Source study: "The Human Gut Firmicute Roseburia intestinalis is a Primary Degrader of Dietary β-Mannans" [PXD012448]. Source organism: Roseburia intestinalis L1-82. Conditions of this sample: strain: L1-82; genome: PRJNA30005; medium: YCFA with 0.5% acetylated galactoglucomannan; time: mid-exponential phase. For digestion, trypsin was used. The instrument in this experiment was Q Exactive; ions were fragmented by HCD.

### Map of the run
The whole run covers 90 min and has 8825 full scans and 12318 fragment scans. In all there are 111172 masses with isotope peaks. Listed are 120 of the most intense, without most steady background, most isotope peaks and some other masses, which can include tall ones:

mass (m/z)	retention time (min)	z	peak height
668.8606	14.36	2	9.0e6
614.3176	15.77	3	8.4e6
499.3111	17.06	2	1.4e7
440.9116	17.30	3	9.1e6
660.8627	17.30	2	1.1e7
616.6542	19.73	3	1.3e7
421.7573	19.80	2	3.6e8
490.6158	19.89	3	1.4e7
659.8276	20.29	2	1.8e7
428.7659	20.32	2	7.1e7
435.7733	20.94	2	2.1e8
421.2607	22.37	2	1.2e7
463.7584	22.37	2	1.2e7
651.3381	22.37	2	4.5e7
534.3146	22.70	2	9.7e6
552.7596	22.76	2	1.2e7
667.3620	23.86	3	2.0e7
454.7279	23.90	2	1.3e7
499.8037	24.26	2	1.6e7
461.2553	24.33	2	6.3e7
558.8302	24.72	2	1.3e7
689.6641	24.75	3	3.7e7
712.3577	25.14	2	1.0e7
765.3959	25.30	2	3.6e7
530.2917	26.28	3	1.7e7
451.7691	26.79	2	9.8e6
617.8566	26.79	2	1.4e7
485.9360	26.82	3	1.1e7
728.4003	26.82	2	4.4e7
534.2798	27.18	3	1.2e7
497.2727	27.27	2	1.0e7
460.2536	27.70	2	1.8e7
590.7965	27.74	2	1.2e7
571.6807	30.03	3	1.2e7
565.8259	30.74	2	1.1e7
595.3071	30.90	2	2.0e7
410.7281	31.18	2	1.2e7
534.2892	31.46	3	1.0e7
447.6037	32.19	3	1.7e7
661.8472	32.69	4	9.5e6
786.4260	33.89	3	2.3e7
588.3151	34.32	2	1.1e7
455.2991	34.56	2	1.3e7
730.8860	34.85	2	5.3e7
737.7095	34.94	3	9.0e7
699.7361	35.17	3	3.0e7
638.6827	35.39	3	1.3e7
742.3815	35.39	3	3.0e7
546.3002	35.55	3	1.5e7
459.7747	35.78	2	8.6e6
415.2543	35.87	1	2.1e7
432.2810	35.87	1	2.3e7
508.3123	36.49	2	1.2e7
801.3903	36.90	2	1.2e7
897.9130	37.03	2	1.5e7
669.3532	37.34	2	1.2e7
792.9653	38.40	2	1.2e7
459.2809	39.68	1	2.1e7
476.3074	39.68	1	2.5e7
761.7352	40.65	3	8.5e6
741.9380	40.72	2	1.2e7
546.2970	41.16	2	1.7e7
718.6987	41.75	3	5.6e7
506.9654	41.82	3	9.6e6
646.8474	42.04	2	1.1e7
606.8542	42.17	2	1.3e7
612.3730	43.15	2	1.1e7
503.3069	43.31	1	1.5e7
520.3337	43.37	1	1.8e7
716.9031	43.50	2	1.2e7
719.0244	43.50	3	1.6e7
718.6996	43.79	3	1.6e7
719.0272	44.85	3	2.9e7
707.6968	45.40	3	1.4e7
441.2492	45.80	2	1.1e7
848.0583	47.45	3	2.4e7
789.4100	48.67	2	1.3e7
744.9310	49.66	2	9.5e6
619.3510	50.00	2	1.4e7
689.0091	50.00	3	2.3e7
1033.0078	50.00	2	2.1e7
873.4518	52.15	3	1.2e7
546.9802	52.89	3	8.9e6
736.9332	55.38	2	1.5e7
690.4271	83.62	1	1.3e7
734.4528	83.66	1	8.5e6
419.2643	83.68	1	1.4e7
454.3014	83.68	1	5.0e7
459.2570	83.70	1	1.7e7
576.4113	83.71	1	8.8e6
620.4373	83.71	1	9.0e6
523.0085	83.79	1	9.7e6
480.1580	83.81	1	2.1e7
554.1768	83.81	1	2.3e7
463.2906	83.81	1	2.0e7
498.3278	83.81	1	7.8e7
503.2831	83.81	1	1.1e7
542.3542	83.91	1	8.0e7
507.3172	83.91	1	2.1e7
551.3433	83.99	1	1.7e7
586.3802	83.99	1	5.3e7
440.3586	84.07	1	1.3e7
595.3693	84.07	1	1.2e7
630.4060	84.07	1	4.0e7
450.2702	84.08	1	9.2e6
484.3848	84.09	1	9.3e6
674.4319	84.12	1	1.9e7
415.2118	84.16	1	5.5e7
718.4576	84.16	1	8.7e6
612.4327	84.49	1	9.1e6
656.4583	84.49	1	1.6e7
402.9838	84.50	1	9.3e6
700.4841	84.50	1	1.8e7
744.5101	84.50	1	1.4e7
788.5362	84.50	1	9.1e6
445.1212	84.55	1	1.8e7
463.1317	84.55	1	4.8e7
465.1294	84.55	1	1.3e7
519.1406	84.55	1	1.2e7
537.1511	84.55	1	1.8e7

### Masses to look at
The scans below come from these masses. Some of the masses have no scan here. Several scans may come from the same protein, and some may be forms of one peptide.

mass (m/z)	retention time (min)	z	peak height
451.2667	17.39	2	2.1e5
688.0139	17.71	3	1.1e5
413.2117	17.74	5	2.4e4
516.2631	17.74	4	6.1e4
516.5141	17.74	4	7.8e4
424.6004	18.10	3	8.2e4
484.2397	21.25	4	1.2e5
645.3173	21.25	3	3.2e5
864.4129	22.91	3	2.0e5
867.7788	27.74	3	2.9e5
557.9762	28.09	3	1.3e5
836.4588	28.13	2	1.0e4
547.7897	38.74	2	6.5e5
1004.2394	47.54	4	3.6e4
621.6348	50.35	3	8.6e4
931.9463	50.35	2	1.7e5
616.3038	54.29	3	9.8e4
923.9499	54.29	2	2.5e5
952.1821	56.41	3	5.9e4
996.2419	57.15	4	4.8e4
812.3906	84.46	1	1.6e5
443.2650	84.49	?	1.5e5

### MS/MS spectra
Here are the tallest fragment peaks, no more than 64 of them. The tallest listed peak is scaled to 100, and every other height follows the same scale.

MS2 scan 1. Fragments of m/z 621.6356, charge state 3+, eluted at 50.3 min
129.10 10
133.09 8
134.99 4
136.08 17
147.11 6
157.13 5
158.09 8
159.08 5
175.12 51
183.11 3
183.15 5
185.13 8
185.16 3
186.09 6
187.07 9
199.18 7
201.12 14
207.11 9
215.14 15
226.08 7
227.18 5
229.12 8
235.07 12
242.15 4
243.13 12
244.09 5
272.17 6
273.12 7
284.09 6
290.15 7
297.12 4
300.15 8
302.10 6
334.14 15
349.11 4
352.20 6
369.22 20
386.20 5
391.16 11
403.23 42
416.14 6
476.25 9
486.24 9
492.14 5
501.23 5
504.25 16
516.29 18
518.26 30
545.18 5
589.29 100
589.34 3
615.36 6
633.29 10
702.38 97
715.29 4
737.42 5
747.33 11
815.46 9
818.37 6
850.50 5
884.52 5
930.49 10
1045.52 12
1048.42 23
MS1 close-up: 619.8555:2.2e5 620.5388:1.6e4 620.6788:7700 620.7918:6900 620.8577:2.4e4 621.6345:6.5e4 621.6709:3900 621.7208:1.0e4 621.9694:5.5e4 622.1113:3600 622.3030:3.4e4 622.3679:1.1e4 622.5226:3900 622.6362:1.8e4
Assignments:
157.13 → internal IA-CO
158.09 → y1-NH3
159.08 → internal AD-CO
175.12 → y1
185.13 → internal IA
186.09 → internal NA
187.07 → internal AD
199.18 → internal II-CO
201.12 → internal DI-CO
215.14 → internal IE-CO
226.08 → internal EN-H2O
227.18 → internal II
229.12 → internal DI
235.07 → b2
243.13 → internal IE
244.09 → internal EN
273.12 → y2-NH3
290.15 → y2
300.15 → internal GIE
302.10 → internal ADD
334.14 → b3
386.20 → y3-NH3
391.16 → b4
403.23 → y3
416.14 → internal NADD
476.25 → a5
486.24 → b5-H2O
501.23 → y4-NH3
504.25 → b5
518.26 → y4
589.29 → y5
633.29 → b6
702.38 → y6
747.33 → b7
815.46 → y7
818.37 → b8
930.49 → y8
1045.52 → y9
1048.42 → b10
Peptide call: M(ox)SVGIENADDIIADLDR
Probability: 0.99

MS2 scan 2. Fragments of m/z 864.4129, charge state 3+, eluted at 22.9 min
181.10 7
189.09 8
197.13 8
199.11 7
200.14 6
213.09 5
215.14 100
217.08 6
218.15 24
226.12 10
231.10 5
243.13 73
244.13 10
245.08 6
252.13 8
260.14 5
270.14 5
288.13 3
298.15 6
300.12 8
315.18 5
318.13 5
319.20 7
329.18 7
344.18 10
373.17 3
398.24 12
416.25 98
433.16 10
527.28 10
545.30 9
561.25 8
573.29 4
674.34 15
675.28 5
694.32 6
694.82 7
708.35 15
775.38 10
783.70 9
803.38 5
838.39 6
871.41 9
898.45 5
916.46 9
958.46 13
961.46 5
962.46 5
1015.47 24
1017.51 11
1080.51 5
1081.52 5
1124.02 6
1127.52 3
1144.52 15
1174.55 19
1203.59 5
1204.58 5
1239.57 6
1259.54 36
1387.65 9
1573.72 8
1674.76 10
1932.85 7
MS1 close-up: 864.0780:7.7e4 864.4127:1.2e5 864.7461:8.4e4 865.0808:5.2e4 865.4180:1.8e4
Assignments:
181.10 → internal PT-H2O
189.09 → internal TS
199.11 → internal PT
200.14 → y2-H2O
213.09 → internal ET-H2O
215.14 → a2
217.08 → internal SE
218.15 → y2
231.10 → internal ET
243.13 → b2
244.13 → internal DK
245.08 → internal ED
252.13 → internal PTA-H2O
260.14 → internal TW-CO
270.14 → internal PTA
288.13 → internal TW
300.12 → internal ETS-H2O
315.18 → internal WK
318.13 → internal ETS
319.20 → y3
344.18 → b3
373.17 → internal EDK
398.24 → y4-H2O
416.25 → y4
433.16 → internal TSED
527.28 → y5-H2O
545.30 → y5
675.28 → b6
694.32 → y12²⁺
694.82 → y12²⁺ M+1
708.35 → y6
803.38 → b7
871.41 → y7
898.45 → b8-H2O
916.46 → b8
958.46 → y8
1015.47 → y9
1017.51 → b9
1080.51 → y18²⁺
1124.02 → y19²⁺
1127.52 → b19-H2O²⁺
1144.52 → y10
1174.55 → y20²⁺
1203.59 → b10
1204.58 → b10 M+1
1259.54 → y11
1387.65 → y12
1573.72 → y13
1674.76 → y14
Peptide call: LETSEDKITWKDEGSYYEPTAK selected as M+1
Probability: 0.99

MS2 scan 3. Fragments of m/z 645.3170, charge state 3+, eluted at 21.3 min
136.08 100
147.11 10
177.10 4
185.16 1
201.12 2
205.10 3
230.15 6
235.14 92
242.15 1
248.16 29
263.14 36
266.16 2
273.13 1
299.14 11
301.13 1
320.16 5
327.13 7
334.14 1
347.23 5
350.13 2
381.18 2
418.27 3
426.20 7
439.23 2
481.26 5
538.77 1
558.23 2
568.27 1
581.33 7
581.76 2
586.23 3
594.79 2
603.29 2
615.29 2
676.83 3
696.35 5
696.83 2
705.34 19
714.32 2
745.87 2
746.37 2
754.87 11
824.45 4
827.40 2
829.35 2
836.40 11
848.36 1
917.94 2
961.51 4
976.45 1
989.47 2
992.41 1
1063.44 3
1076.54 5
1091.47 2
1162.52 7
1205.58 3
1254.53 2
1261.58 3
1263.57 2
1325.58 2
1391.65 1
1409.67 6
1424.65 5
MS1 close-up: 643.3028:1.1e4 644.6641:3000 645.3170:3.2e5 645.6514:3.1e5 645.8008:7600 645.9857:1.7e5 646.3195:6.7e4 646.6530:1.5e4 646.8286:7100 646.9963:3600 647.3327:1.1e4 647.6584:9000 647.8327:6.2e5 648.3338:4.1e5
Assignments:
136.08 → imm. Y
147.11 → y1
177.10 → internal GF-CO
201.12 → y4-NH3²⁺
205.10 → internal GF
230.15 → y2-H2O
235.14 → a2
248.16 → y2
263.14 → b2
266.16 → internal HK
299.14 → internal YY-CO
320.16 → internal YVG
327.13 → internal YY
334.14 → internal GFE
347.23 → y3
350.13 → internal DYA
418.27 → y4
426.20 → b3
481.26 → y8²⁺
538.77 → y9²⁺
581.33 → y5
603.29 → y10²⁺
676.83 → y11²⁺
696.35 → y6
705.34 → y12²⁺
745.87 → y13-H2O²⁺
746.37 → y13-H2O²⁺ M+1
754.87 → y13²⁺
824.45 → y7
827.40 → y14-H2O²⁺
836.40 → y14²⁺
917.94 → y15²⁺
961.51 → y8
1076.54 → y9
1205.58 → y10
1391.65 → y12-H2O
1409.67 → y12
Peptide call: VYYVGFEDHKDYAVTK
Probability: 0.99

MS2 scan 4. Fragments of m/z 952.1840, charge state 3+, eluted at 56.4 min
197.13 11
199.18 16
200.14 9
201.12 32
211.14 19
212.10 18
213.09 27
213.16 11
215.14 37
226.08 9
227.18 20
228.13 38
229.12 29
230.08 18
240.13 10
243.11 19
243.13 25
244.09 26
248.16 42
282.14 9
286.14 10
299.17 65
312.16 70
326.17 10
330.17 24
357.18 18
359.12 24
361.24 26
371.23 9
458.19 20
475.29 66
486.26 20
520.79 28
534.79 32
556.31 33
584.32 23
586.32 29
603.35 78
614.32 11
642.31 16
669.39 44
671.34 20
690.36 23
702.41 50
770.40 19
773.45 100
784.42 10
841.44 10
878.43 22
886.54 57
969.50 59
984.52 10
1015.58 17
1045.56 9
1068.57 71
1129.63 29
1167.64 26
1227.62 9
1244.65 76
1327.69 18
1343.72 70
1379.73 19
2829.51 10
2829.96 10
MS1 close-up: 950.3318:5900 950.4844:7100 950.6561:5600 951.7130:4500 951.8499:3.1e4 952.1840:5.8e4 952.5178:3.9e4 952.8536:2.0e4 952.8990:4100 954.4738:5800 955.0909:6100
Assignments:
197.13 → internal TL-H2O
200.14 → internal VQ-CO
201.12 → internal LN(deam)-CO
213.16 → internal LV
215.14 → internal TL
226.08 → internal NE-H2O
228.13 → internal VQ
229.12 → internal LN(deam)
230.08 → internal DN
243.11 → internal QN
243.13 → internal EL
244.09 → internal NE
248.16 → y2
282.14 → b3-NH3
286.14 → internal LN(deam)G
299.17 → b3
312.16 → internal VET-H2O
330.17 → internal VET
357.18 → internal NEI
359.12 → internal DNE
361.24 → y3
371.23 → internal IKE
458.19 → internal VDNE
475.29 → y4
486.26 → internal KELN(deam)
534.79 → b11²⁺
556.31 → b5
584.32 → b12²⁺
586.32 → y5-NH3
603.35 → y5
614.32 → y11-NH3²⁺
669.39 → b6
690.36 → b14-H2O²⁺
702.41 → y6
773.45 → y7
784.42 → b7
841.44 → b8
886.54 → y8
969.50 → b10
1015.58 → y9
1068.57 → b11
1129.63 → y10
1167.64 → b12
1227.62 → y11-NH3
1244.65 → y11
1343.72 → y12
Peptide call: NAIKELN(deam)GAGVVETLVDNEIAVQNLTK selected as M+1
Probability: 0.90

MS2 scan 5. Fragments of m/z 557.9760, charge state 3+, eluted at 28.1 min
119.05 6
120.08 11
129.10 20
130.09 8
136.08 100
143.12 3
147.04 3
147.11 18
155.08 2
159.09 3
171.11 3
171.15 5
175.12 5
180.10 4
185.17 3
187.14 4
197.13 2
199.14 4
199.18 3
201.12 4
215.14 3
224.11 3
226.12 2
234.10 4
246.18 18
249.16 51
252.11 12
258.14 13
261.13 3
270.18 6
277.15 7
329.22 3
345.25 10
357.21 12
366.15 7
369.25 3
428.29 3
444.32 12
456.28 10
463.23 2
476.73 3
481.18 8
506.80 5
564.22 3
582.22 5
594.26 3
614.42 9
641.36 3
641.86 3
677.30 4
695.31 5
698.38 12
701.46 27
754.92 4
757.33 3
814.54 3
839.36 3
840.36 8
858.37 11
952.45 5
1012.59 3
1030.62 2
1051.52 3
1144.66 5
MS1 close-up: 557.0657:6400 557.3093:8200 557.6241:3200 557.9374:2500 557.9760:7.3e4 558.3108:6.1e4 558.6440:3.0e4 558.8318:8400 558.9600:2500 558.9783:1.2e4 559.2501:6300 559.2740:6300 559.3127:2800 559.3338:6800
Assignments:
129.10 → y1-H2O
130.09 → y1-NH3
136.08 → imm. Y
143.12 → internal LG-CO
147.11 → y1
171.11 → internal LG
171.15 → internal VV-CO
187.14 → internal TI-CO
197.13 → internal TI-H2O
199.14 → internal VV
201.12 → internal IS
215.14 → internal TI
224.11 → internal HN-CO
246.18 → y2
249.16 → a2
252.11 → internal HN
258.14 → internal ISG
270.18 → internal GIV
277.15 → b2
345.25 → y3
357.21 → internal SGIV
366.15 → internal GGHN
369.25 → internal GIVV
444.32 → y4
614.42 → y6
641.36 → y12²⁺
641.86 → y12²⁺ M+1
698.38 → y14²⁺
701.46 → y7
754.92 → y15²⁺
757.33 → b7
814.54 → y8
840.36 → b8-H2O
858.37 → b8
1030.62 → y10
1144.66 → y11
Peptide call: YLGGHNDTISGIVVVK
Probability: 0.99

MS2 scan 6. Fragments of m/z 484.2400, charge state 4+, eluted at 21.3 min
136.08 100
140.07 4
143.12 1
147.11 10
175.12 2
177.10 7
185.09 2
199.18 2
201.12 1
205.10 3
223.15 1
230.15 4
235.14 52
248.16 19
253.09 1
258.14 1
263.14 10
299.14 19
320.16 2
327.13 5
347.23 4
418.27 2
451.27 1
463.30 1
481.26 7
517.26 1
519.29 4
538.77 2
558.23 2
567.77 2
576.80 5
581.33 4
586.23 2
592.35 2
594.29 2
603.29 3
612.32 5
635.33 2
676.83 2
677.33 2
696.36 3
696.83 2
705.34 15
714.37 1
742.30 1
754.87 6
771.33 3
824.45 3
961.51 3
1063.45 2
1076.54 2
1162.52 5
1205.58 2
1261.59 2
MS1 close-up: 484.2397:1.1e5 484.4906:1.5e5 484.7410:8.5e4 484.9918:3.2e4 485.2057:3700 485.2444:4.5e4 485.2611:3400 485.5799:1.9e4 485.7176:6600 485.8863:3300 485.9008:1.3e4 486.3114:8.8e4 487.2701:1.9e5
The same neutral mass as scan 3, at another charge and at about the same time. The peaks in common include scan 3's y8²⁺, y9, y9²⁺, y10, y10²⁺, y11²⁺, y12²⁺ and y13²⁺.
Assignments:
136.08 → imm. Y
147.11 → y1
177.10 → internal GF-CO
201.12 → y4-NH3²⁺
205.10 → internal GF
230.15 → y2-H2O
235.14 → a2
248.16 → y2
253.09 → internal DH
263.14 → b2
299.14 → internal YY-CO
320.16 → internal YVG
327.13 → internal YY
347.23 → y3
418.27 → y4
481.26 → y8²⁺
538.77 → y9²⁺
581.33 → y5
594.29 → y10-H2O²⁺
603.29 → y10²⁺
676.83 → y11²⁺
677.33 → y11²⁺ M+1
696.36 → y6
705.34 → y12²⁺
754.87 → y13²⁺
824.45 → y7
961.51 → y8
1076.54 → y9
1205.58 → y10
Peptide call: VYYVGFEDHKDYAVTK
Probability: 0.99

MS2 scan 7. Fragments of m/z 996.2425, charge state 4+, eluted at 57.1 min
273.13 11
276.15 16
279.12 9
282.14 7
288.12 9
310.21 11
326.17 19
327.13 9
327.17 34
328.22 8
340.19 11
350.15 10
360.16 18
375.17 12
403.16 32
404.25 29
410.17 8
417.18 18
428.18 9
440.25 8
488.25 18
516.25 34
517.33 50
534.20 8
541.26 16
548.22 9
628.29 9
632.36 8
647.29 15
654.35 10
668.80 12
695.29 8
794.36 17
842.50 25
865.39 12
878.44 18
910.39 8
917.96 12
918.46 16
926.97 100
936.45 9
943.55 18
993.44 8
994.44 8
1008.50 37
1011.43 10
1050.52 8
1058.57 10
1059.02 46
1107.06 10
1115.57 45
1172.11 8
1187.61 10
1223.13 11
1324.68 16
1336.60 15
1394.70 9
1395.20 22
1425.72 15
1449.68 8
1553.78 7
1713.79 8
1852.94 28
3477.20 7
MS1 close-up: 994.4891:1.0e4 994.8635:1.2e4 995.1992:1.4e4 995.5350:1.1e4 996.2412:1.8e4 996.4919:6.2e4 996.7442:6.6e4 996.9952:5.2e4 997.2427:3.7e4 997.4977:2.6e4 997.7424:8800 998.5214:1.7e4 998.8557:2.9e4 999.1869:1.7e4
Assignments:
276.15 → y2
279.12 → internal MF
288.12 → internal AES
310.21 → internal TLI-H2O
326.17 → internal PLD
328.22 → internal TLI
350.15 → internal MFA
360.16 → internal DMI
375.17 → a4
403.16 → b4
404.25 → y3
488.25 → a5
516.25 → b5
517.33 → y4
632.36 → y5
647.29 → b6
794.36 → b7
842.50 → y7
865.39 → b8
878.44 → y15²⁺
917.96 → y16-H2O²⁺
918.46 → y16-NH3²⁺
926.97 → y16²⁺
943.55 → y8
994.44 → b9
1008.50 → y17²⁺
1050.52 → y18-NH3²⁺
1058.57 → y9
1059.02 → y18²⁺
1107.06 → y19-NH3²⁺
1115.57 → y19²⁺
1172.11 → y20²⁺
1187.61 → y10
1324.68 → y11
1394.70 → y25²⁺
1395.20 → y25²⁺ M+1
1425.72 → y12
1553.78 → y13
1852.94 → y16
Peptide call: GVDMIMFAESLGGTETLITYPTTQTHEDTPLDIKEK
Probability: 0.99

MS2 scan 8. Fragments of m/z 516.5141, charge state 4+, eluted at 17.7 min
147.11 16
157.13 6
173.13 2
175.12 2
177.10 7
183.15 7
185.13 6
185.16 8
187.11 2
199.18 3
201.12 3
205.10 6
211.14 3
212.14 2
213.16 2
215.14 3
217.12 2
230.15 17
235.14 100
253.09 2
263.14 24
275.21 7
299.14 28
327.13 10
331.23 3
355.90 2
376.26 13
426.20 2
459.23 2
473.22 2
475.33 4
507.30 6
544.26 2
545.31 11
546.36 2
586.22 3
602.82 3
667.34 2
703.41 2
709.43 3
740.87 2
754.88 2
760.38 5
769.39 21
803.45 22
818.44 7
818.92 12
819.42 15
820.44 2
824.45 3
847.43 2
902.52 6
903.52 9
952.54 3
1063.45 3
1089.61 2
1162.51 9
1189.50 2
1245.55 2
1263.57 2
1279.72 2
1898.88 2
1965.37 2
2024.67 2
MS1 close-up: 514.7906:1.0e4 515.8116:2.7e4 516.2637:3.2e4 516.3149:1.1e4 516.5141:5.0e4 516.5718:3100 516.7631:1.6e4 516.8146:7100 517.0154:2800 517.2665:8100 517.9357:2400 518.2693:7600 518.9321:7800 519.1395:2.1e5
Assignments:
147.11 → y1
173.13 → internal VT-CO
177.10 → internal GF-CO
201.12 → internal VT
205.10 → internal GF
212.14 → internal TK-H2O
230.15 → internal TK
235.14 → a2
253.09 → internal DH
263.14 → b2
275.21 → y2
299.14 → internal YY-CO
327.13 → internal YY
376.26 → y3
426.20 → b3
475.33 → y4
545.31 → y9²⁺
546.36 → y5
602.82 → y10²⁺
667.34 → y11²⁺
709.43 → y6
740.87 → y12²⁺
760.38 → y13-H2O²⁺
769.39 → y13²⁺
818.92 → y14²⁺
819.42 → y14²⁺ M+1
824.45 → y7
952.54 → y8
1089.61 → y9
1898.88 → b16-NH3
Peptide call: VYYVGFEDHKDYAVTKK selected as M+1
Probability: 0.99

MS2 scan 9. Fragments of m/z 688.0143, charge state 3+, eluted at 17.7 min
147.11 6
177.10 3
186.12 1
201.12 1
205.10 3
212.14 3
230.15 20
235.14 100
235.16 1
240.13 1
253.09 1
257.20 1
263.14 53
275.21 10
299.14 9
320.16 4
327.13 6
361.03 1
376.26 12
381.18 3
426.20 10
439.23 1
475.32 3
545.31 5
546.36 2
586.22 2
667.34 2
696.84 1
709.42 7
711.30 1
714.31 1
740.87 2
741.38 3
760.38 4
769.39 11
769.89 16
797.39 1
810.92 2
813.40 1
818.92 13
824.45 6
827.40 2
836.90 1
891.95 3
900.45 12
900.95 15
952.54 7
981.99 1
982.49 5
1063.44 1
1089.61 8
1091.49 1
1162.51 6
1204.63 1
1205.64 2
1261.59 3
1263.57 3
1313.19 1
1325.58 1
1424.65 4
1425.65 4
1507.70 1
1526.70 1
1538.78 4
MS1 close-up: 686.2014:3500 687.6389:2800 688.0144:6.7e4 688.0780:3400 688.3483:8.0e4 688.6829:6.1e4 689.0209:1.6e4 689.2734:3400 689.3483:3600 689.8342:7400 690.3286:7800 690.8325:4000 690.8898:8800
Compared with scan 6, the neutral mass is about 128.09 Da heavier. Recurring here: scan 6's b2 and y1. Shifted by that mass: that scan's y2 to 376.26 (y3 here), y3 to 475.32 (y4 here), y4 to 546.36 (y5 here), y5 to 709.42 (y6 here), y6 to 824.45 (y7 here).
Assignments:
147.11 → y1
177.10 → internal GF-CO
201.12 → internal VT
205.10 → internal GF
212.14 → internal TK-H2O
230.15 → internal TK
235.14 → a2
253.09 → internal DH
257.20 → y2-H2O
263.14 → b2
275.21 → y2
299.14 → internal YY-CO
320.16 → internal YVG
327.13 → internal YY
376.26 → y3
426.20 → b3
475.32 → y4
545.31 → y9²⁺
546.36 → y5
667.34 → y11²⁺
709.42 → y6
740.87 → y12²⁺
760.38 → y13-H2O²⁺
769.39 → y13²⁺
769.89 → y13²⁺ M+1
818.92 → y14²⁺
824.45 → y7
900.45 → y15²⁺
900.95 → y15²⁺ M+1
952.54 → y8
1089.61 → y9
1204.63 → y10
1205.64 → y10 M+1
Peptide call: VYYVGFEDHKDYAVTKK
Probability: 0.99

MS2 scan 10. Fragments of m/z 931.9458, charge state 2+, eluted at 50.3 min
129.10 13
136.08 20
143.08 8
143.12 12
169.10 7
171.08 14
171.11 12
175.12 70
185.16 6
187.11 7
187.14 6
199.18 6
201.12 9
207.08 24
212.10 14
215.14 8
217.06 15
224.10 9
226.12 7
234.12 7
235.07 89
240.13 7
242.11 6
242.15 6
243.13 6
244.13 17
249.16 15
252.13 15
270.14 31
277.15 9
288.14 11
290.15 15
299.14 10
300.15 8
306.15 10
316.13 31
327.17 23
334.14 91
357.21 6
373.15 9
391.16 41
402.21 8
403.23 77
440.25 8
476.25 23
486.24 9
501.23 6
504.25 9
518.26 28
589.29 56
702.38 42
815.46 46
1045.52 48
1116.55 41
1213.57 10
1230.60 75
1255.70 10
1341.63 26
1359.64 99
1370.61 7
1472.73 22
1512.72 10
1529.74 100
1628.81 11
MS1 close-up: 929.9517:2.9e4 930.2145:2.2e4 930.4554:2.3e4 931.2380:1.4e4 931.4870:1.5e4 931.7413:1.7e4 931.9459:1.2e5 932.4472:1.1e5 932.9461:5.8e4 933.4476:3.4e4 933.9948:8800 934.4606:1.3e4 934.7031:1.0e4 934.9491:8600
The same neutral mass as scan 1, in a different charge state and at about the same time. Shared peaks include that scan's y1, y2, y3, y4, y5, y6, y7 and y9.
Assignments:
143.12 → internal GI-CO
169.10 → internal SV-H2O
171.08 → b2-CH4SO
171.11 → internal GI
175.12 → y1
187.11 → internal SV
207.08 → a2
215.14 → internal IE-CO
217.06 → b2-H2O
226.12 → internal SVG-H2O
235.07 → b2
243.13 → internal IE
244.13 → internal SVG
270.14 → b3-CH4SO
290.15 → y2
300.15 → internal GIE
306.15 → a3
316.13 → b3-H2O
327.17 → b4-CH4SO
334.14 → b3
357.21 → internal SVGI
373.15 → b4-H2O
391.16 → b4
403.23 → y3
440.25 → b5-CH4SO
476.25 → a5
486.24 → b5-H2O
501.23 → y4-NH3
504.25 → b5
518.26 → y4
589.29 → y5
702.38 → y6
815.46 → y7
1045.52 → y9
1116.55 → y10
1213.57 → y11-NH3
1230.60 → y11
1341.63 → y12-H2O
1359.64 → y12
1472.73 → y13
1512.72 → y14-NH3
1529.74 → y14
1628.81 → y15
Peptide call: M(ox)SVGIENADDIIADLDR
Probability: 0.99

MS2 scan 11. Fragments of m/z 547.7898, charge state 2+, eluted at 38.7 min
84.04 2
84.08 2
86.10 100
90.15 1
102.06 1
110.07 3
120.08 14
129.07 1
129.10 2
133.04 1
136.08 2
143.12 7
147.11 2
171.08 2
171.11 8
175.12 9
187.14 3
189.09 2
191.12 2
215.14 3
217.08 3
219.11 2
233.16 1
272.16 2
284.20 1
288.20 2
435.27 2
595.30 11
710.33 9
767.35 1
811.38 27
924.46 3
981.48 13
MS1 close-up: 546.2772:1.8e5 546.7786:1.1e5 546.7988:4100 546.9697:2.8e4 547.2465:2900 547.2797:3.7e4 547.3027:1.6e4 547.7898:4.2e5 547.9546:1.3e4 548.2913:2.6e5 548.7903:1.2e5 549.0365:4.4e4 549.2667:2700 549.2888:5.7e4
Assignments:
86.10 → imm. L/I
120.08 → imm. F
133.04 → imm. C(cam)
143.12 → a2
171.11 → b2
175.12 → y1
187.14 → internal IT-CO
189.09 → internal TD-CO
215.14 → internal IT
217.08 → internal TD
272.16 → internal GIT
284.20 → b3
288.20 → y2
435.27 → y3
595.30 → y4
710.33 → y5
811.38 → y6
924.46 → y7
981.48 → y8
Peptide call: LGITDC(cam)FLR
Probability: 0.99

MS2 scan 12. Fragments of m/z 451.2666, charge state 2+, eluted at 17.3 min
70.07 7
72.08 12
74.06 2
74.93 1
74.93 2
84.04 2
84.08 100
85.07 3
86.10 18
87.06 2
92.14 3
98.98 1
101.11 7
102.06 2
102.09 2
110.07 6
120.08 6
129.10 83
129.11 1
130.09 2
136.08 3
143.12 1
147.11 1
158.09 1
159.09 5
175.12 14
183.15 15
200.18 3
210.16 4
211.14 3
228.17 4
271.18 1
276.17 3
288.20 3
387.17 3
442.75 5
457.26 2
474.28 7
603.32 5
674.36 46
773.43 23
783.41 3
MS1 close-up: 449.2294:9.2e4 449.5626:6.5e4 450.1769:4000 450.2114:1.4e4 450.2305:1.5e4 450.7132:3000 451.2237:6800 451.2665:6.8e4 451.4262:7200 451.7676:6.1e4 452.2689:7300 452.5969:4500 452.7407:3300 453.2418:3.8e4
Assignments:
72.08 → imm. V
84.04 → imm. E-H2O
84.08 → imm. K-NH3
86.10 → imm. L/I
101.11 → a1
102.06 → imm. E
158.09 → y1-NH3
159.09 → imm. W
175.12 → y1
200.18 → a2
210.16 → b2-H2O
211.14 → b2-NH3
228.17 → b2
271.18 → y2-NH3
288.20 → y2
387.17 → internal AEW
442.75 → prec-NH3²⁺
457.26 → y3-NH3
474.28 → y3
603.32 → y4
674.36 → y5
773.43 → y6
Peptide call: KVAEWLR
Probability: 0.99

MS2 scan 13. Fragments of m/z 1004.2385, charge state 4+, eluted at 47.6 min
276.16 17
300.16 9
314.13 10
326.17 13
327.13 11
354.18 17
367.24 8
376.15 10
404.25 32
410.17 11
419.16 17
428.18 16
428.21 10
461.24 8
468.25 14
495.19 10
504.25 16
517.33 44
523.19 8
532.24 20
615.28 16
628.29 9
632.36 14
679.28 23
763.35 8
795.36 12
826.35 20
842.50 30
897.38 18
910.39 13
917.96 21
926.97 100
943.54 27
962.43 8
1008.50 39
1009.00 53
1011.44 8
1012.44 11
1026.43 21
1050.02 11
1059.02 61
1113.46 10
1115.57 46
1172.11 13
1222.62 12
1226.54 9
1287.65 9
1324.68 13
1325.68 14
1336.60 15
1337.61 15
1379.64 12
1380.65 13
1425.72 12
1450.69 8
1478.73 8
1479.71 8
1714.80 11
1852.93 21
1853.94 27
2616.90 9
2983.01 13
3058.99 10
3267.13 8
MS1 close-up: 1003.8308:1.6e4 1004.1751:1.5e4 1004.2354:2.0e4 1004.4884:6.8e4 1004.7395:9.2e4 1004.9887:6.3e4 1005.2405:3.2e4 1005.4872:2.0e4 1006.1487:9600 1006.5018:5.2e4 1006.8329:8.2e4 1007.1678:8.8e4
Compared with scan 7, this peptide measures about 31.98 Da heavier. The peaks in common include scan 7's y11, y12, y16, y16²⁺, y17²⁺, y18²⁺, y19²⁺ and y20²⁺. Moved by the same mass: that scan's b6 to 679.28, b7 to 826.35, b8 to 897.38, b9 to 1026.43.
Assignments:
276.16 → y2
300.16 → internal PTT
314.13 → internal DTP
326.17 → internal PLD
376.15 → internal DM(ox)I
404.25 → y3
419.16 → b4
428.21 → internal PTTQ
468.25 → b5-CH4SO
495.19 → internal M(ox)FAE
504.25 → a5
517.33 → y4
523.19 → internal DM(ox)IM(ox)
532.24 → b5
615.28 → b6-CH4SO
632.36 → y5
679.28 → b6
826.35 → b7
842.50 → y7
897.38 → b8
917.96 → y16-H2O²⁺
926.97 → y16²⁺
943.54 → y8
962.43 → b9-CH4SO
1008.50 → y17²⁺
1009.00 → y17²⁺ M+1
1026.43 → b9
1050.02 → y18-H2O²⁺
1059.02 → y18²⁺
1113.46 → b10
1115.57 → y19²⁺
1172.11 → y20²⁺
1222.62 → y21²⁺
1226.54 → b11
1324.68 → y11
1325.68 → y11 M+1
1425.72 → y12
1852.93 → y16
1853.94 → y16 M+1
Peptide call: GVDM(ox)IM(ox)FAESLGGTETLITYPTTQTHEDTPLDIKEK
Probability: 0.99

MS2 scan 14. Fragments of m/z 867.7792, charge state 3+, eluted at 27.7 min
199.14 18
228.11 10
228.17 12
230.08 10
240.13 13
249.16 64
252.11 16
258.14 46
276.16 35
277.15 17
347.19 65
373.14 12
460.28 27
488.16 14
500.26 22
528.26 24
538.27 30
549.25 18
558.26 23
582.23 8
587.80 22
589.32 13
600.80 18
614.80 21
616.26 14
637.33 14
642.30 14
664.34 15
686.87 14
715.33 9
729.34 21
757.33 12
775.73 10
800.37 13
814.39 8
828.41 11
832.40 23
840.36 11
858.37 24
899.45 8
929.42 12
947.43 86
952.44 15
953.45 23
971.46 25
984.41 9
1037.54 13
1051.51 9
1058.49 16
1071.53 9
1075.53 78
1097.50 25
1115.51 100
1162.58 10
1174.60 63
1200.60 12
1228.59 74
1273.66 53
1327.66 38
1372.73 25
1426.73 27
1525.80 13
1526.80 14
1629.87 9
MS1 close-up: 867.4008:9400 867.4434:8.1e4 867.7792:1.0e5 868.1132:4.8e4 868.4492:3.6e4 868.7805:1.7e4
Assignments:
199.14 → internal VV
228.17 → internal VK
230.08 → internal ND
249.16 → a2
252.11 → internal HN
258.14 → y2-H2O
276.16 → y2
277.15 → b2
347.19 → y3
373.14 → internal NEE
460.28 → y4
488.16 → internal DNEE
500.26 → a5
528.26 → b5
538.27 → y9²⁺
549.25 → b11-H2O²⁺
558.26 → b11²⁺
587.80 → y10²⁺
589.32 → y5
614.80 → b12²⁺
637.33 → y11²⁺
642.30 → b6
664.34 → b13²⁺
686.87 → y12²⁺
757.33 → b7
814.39 → y7-H2O
832.40 → y7
840.36 → b8-H2O
858.37 → b8
929.42 → y8-H2O
947.43 → y8
953.45 → b9-H2O
971.46 → b9
1058.49 → b10
1075.53 → y9
1097.50 → b11-H2O
1115.51 → b11
1162.58 → y22²⁺
1174.60 → y10
1200.60 → a12
1228.59 → b12
1273.66 → y11
1327.66 → b13
1372.73 → y12
1426.73 → b14
1525.80 → b15
1526.80 → b15 M+1
1629.87 → y15
Peptide call: YLGGHNDTISGIVVVKDNEEIAEK selected as M+1
Probability: 0.99

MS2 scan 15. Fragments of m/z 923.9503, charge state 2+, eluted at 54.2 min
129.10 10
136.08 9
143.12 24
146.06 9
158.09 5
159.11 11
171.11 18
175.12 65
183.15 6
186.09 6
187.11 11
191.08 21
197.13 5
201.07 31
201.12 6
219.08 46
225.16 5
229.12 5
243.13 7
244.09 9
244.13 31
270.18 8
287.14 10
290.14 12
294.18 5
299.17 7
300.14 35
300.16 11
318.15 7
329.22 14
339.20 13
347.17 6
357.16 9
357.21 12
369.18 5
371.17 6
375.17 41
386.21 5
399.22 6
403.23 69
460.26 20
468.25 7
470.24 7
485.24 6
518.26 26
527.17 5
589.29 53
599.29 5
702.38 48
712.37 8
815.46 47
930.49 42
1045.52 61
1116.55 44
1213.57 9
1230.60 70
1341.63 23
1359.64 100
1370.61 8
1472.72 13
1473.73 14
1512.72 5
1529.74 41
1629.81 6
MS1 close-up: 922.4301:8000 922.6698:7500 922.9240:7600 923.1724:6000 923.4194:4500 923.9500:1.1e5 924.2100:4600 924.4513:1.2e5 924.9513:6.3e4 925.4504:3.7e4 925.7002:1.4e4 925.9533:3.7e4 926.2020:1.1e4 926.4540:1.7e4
Relative to scan 10, this peptide measures about 15.99 Da lighter. Recurring here: scan 10's y6, y7, y9, y10, y11, y12, y13 and y14. Shifted by that mass: that scan's b2 to 219.08, b3 to 318.15, b4 to 375.17.
Assignments:
143.12 → internal GI-CO
158.09 → y1-NH3
159.11 → internal SV-CO
171.11 → internal GI
175.12 → y1
186.09 → internal NA
187.11 → internal SV
191.08 → a2
201.07 → b2-H2O
201.12 → internal DI-CO
219.08 → b2
229.12 → internal DI
243.13 → internal IE
244.09 → internal EN
244.13 → internal SVG
270.18 → internal VGI
290.14 → y2
300.14 → b3-H2O
300.16 → internal GIE
318.15 → b3
347.17 → a4
357.16 → b4-H2O
357.21 → internal SVGI
375.17 → b4
386.21 → y3-NH3
399.22 → internal VGIE
403.23 → y3
470.24 → b5-H2O
518.26 → y4
589.29 → y5
599.29 → b6-H2O
702.38 → y6
815.46 → y7
930.49 → y8
1045.52 → y9
1116.55 → y10
1213.57 → y11-NH3
1230.60 → y11
1341.63 → y12-H2O
1359.64 → y12
1472.72 → y13
1473.73 → y13 M+1
1512.72 → y14-NH3
1529.74 → y14
Peptide call: MSVGIENADDIIADLDR
Probability: 0.99

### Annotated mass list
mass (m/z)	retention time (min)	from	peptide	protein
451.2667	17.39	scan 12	KVAEWLR	mccB
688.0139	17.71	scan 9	VYYVGFEDHKDYAVTKK	mccB
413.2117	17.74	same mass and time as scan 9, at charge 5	VYYVGFEDHKDYAVTKK	mccB
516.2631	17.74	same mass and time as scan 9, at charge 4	VYYVGFEDHKDYAVTKK	mccB
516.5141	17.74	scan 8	VYYVGFEDHKDYAVTKK selected as M+1	mccB
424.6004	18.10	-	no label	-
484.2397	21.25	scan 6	VYYVGFEDHKDYAVTK	mccB
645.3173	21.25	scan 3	VYYVGFEDHKDYAVTK	mccB
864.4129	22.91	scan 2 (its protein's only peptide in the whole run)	LETSEDKITWKDEGSYYEPTAK selected as M+1	Fibronectin type III domain protein (C7GAP3) (rests on one peptide)
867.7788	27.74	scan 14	YLGGHNDTISGIVVVKDNEEIAEK selected as M+1	mccB
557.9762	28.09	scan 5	YLGGHNDTISGIVVVK	mccB
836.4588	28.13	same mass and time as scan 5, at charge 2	YLGGHNDTISGIVVVK	mccB
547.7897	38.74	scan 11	LGITDC(cam)FLR	mccB
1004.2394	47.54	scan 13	GVDM(ox)IM(ox)FAESLGGTETLITYPTTQTHEDTPLDIKEK	mccB
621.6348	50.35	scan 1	M(ox)SVGIENADDIIADLDR	mccB
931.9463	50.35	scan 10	M(ox)SVGIENADDIIADLDR	mccB
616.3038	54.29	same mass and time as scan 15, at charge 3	MSVGIENADDIIADLDR	mccB
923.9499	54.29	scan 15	MSVGIENADDIIADLDR	mccB
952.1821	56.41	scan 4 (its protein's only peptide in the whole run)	NAIKELN(deam)GAGVVETLVDNEIAVQNLTK selected as M+1	yedF (rests on one peptide)
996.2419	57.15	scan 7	GVDMIMFAESLGGTETLITYPTTQTHEDTPLDIKEK	mccB
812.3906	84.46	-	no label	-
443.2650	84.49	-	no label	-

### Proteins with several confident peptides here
- Scans 1, 3, 5, 6, 7, 8, 9, 10, 11, 12, 13, 14 and 15: 8 peptides of Cys/Met metabolism PLP-dependent enzyme (mccB, C7GD73). These scans cover residues 211-234, 274-280, 288-304 and 329-390 of its 394 residues.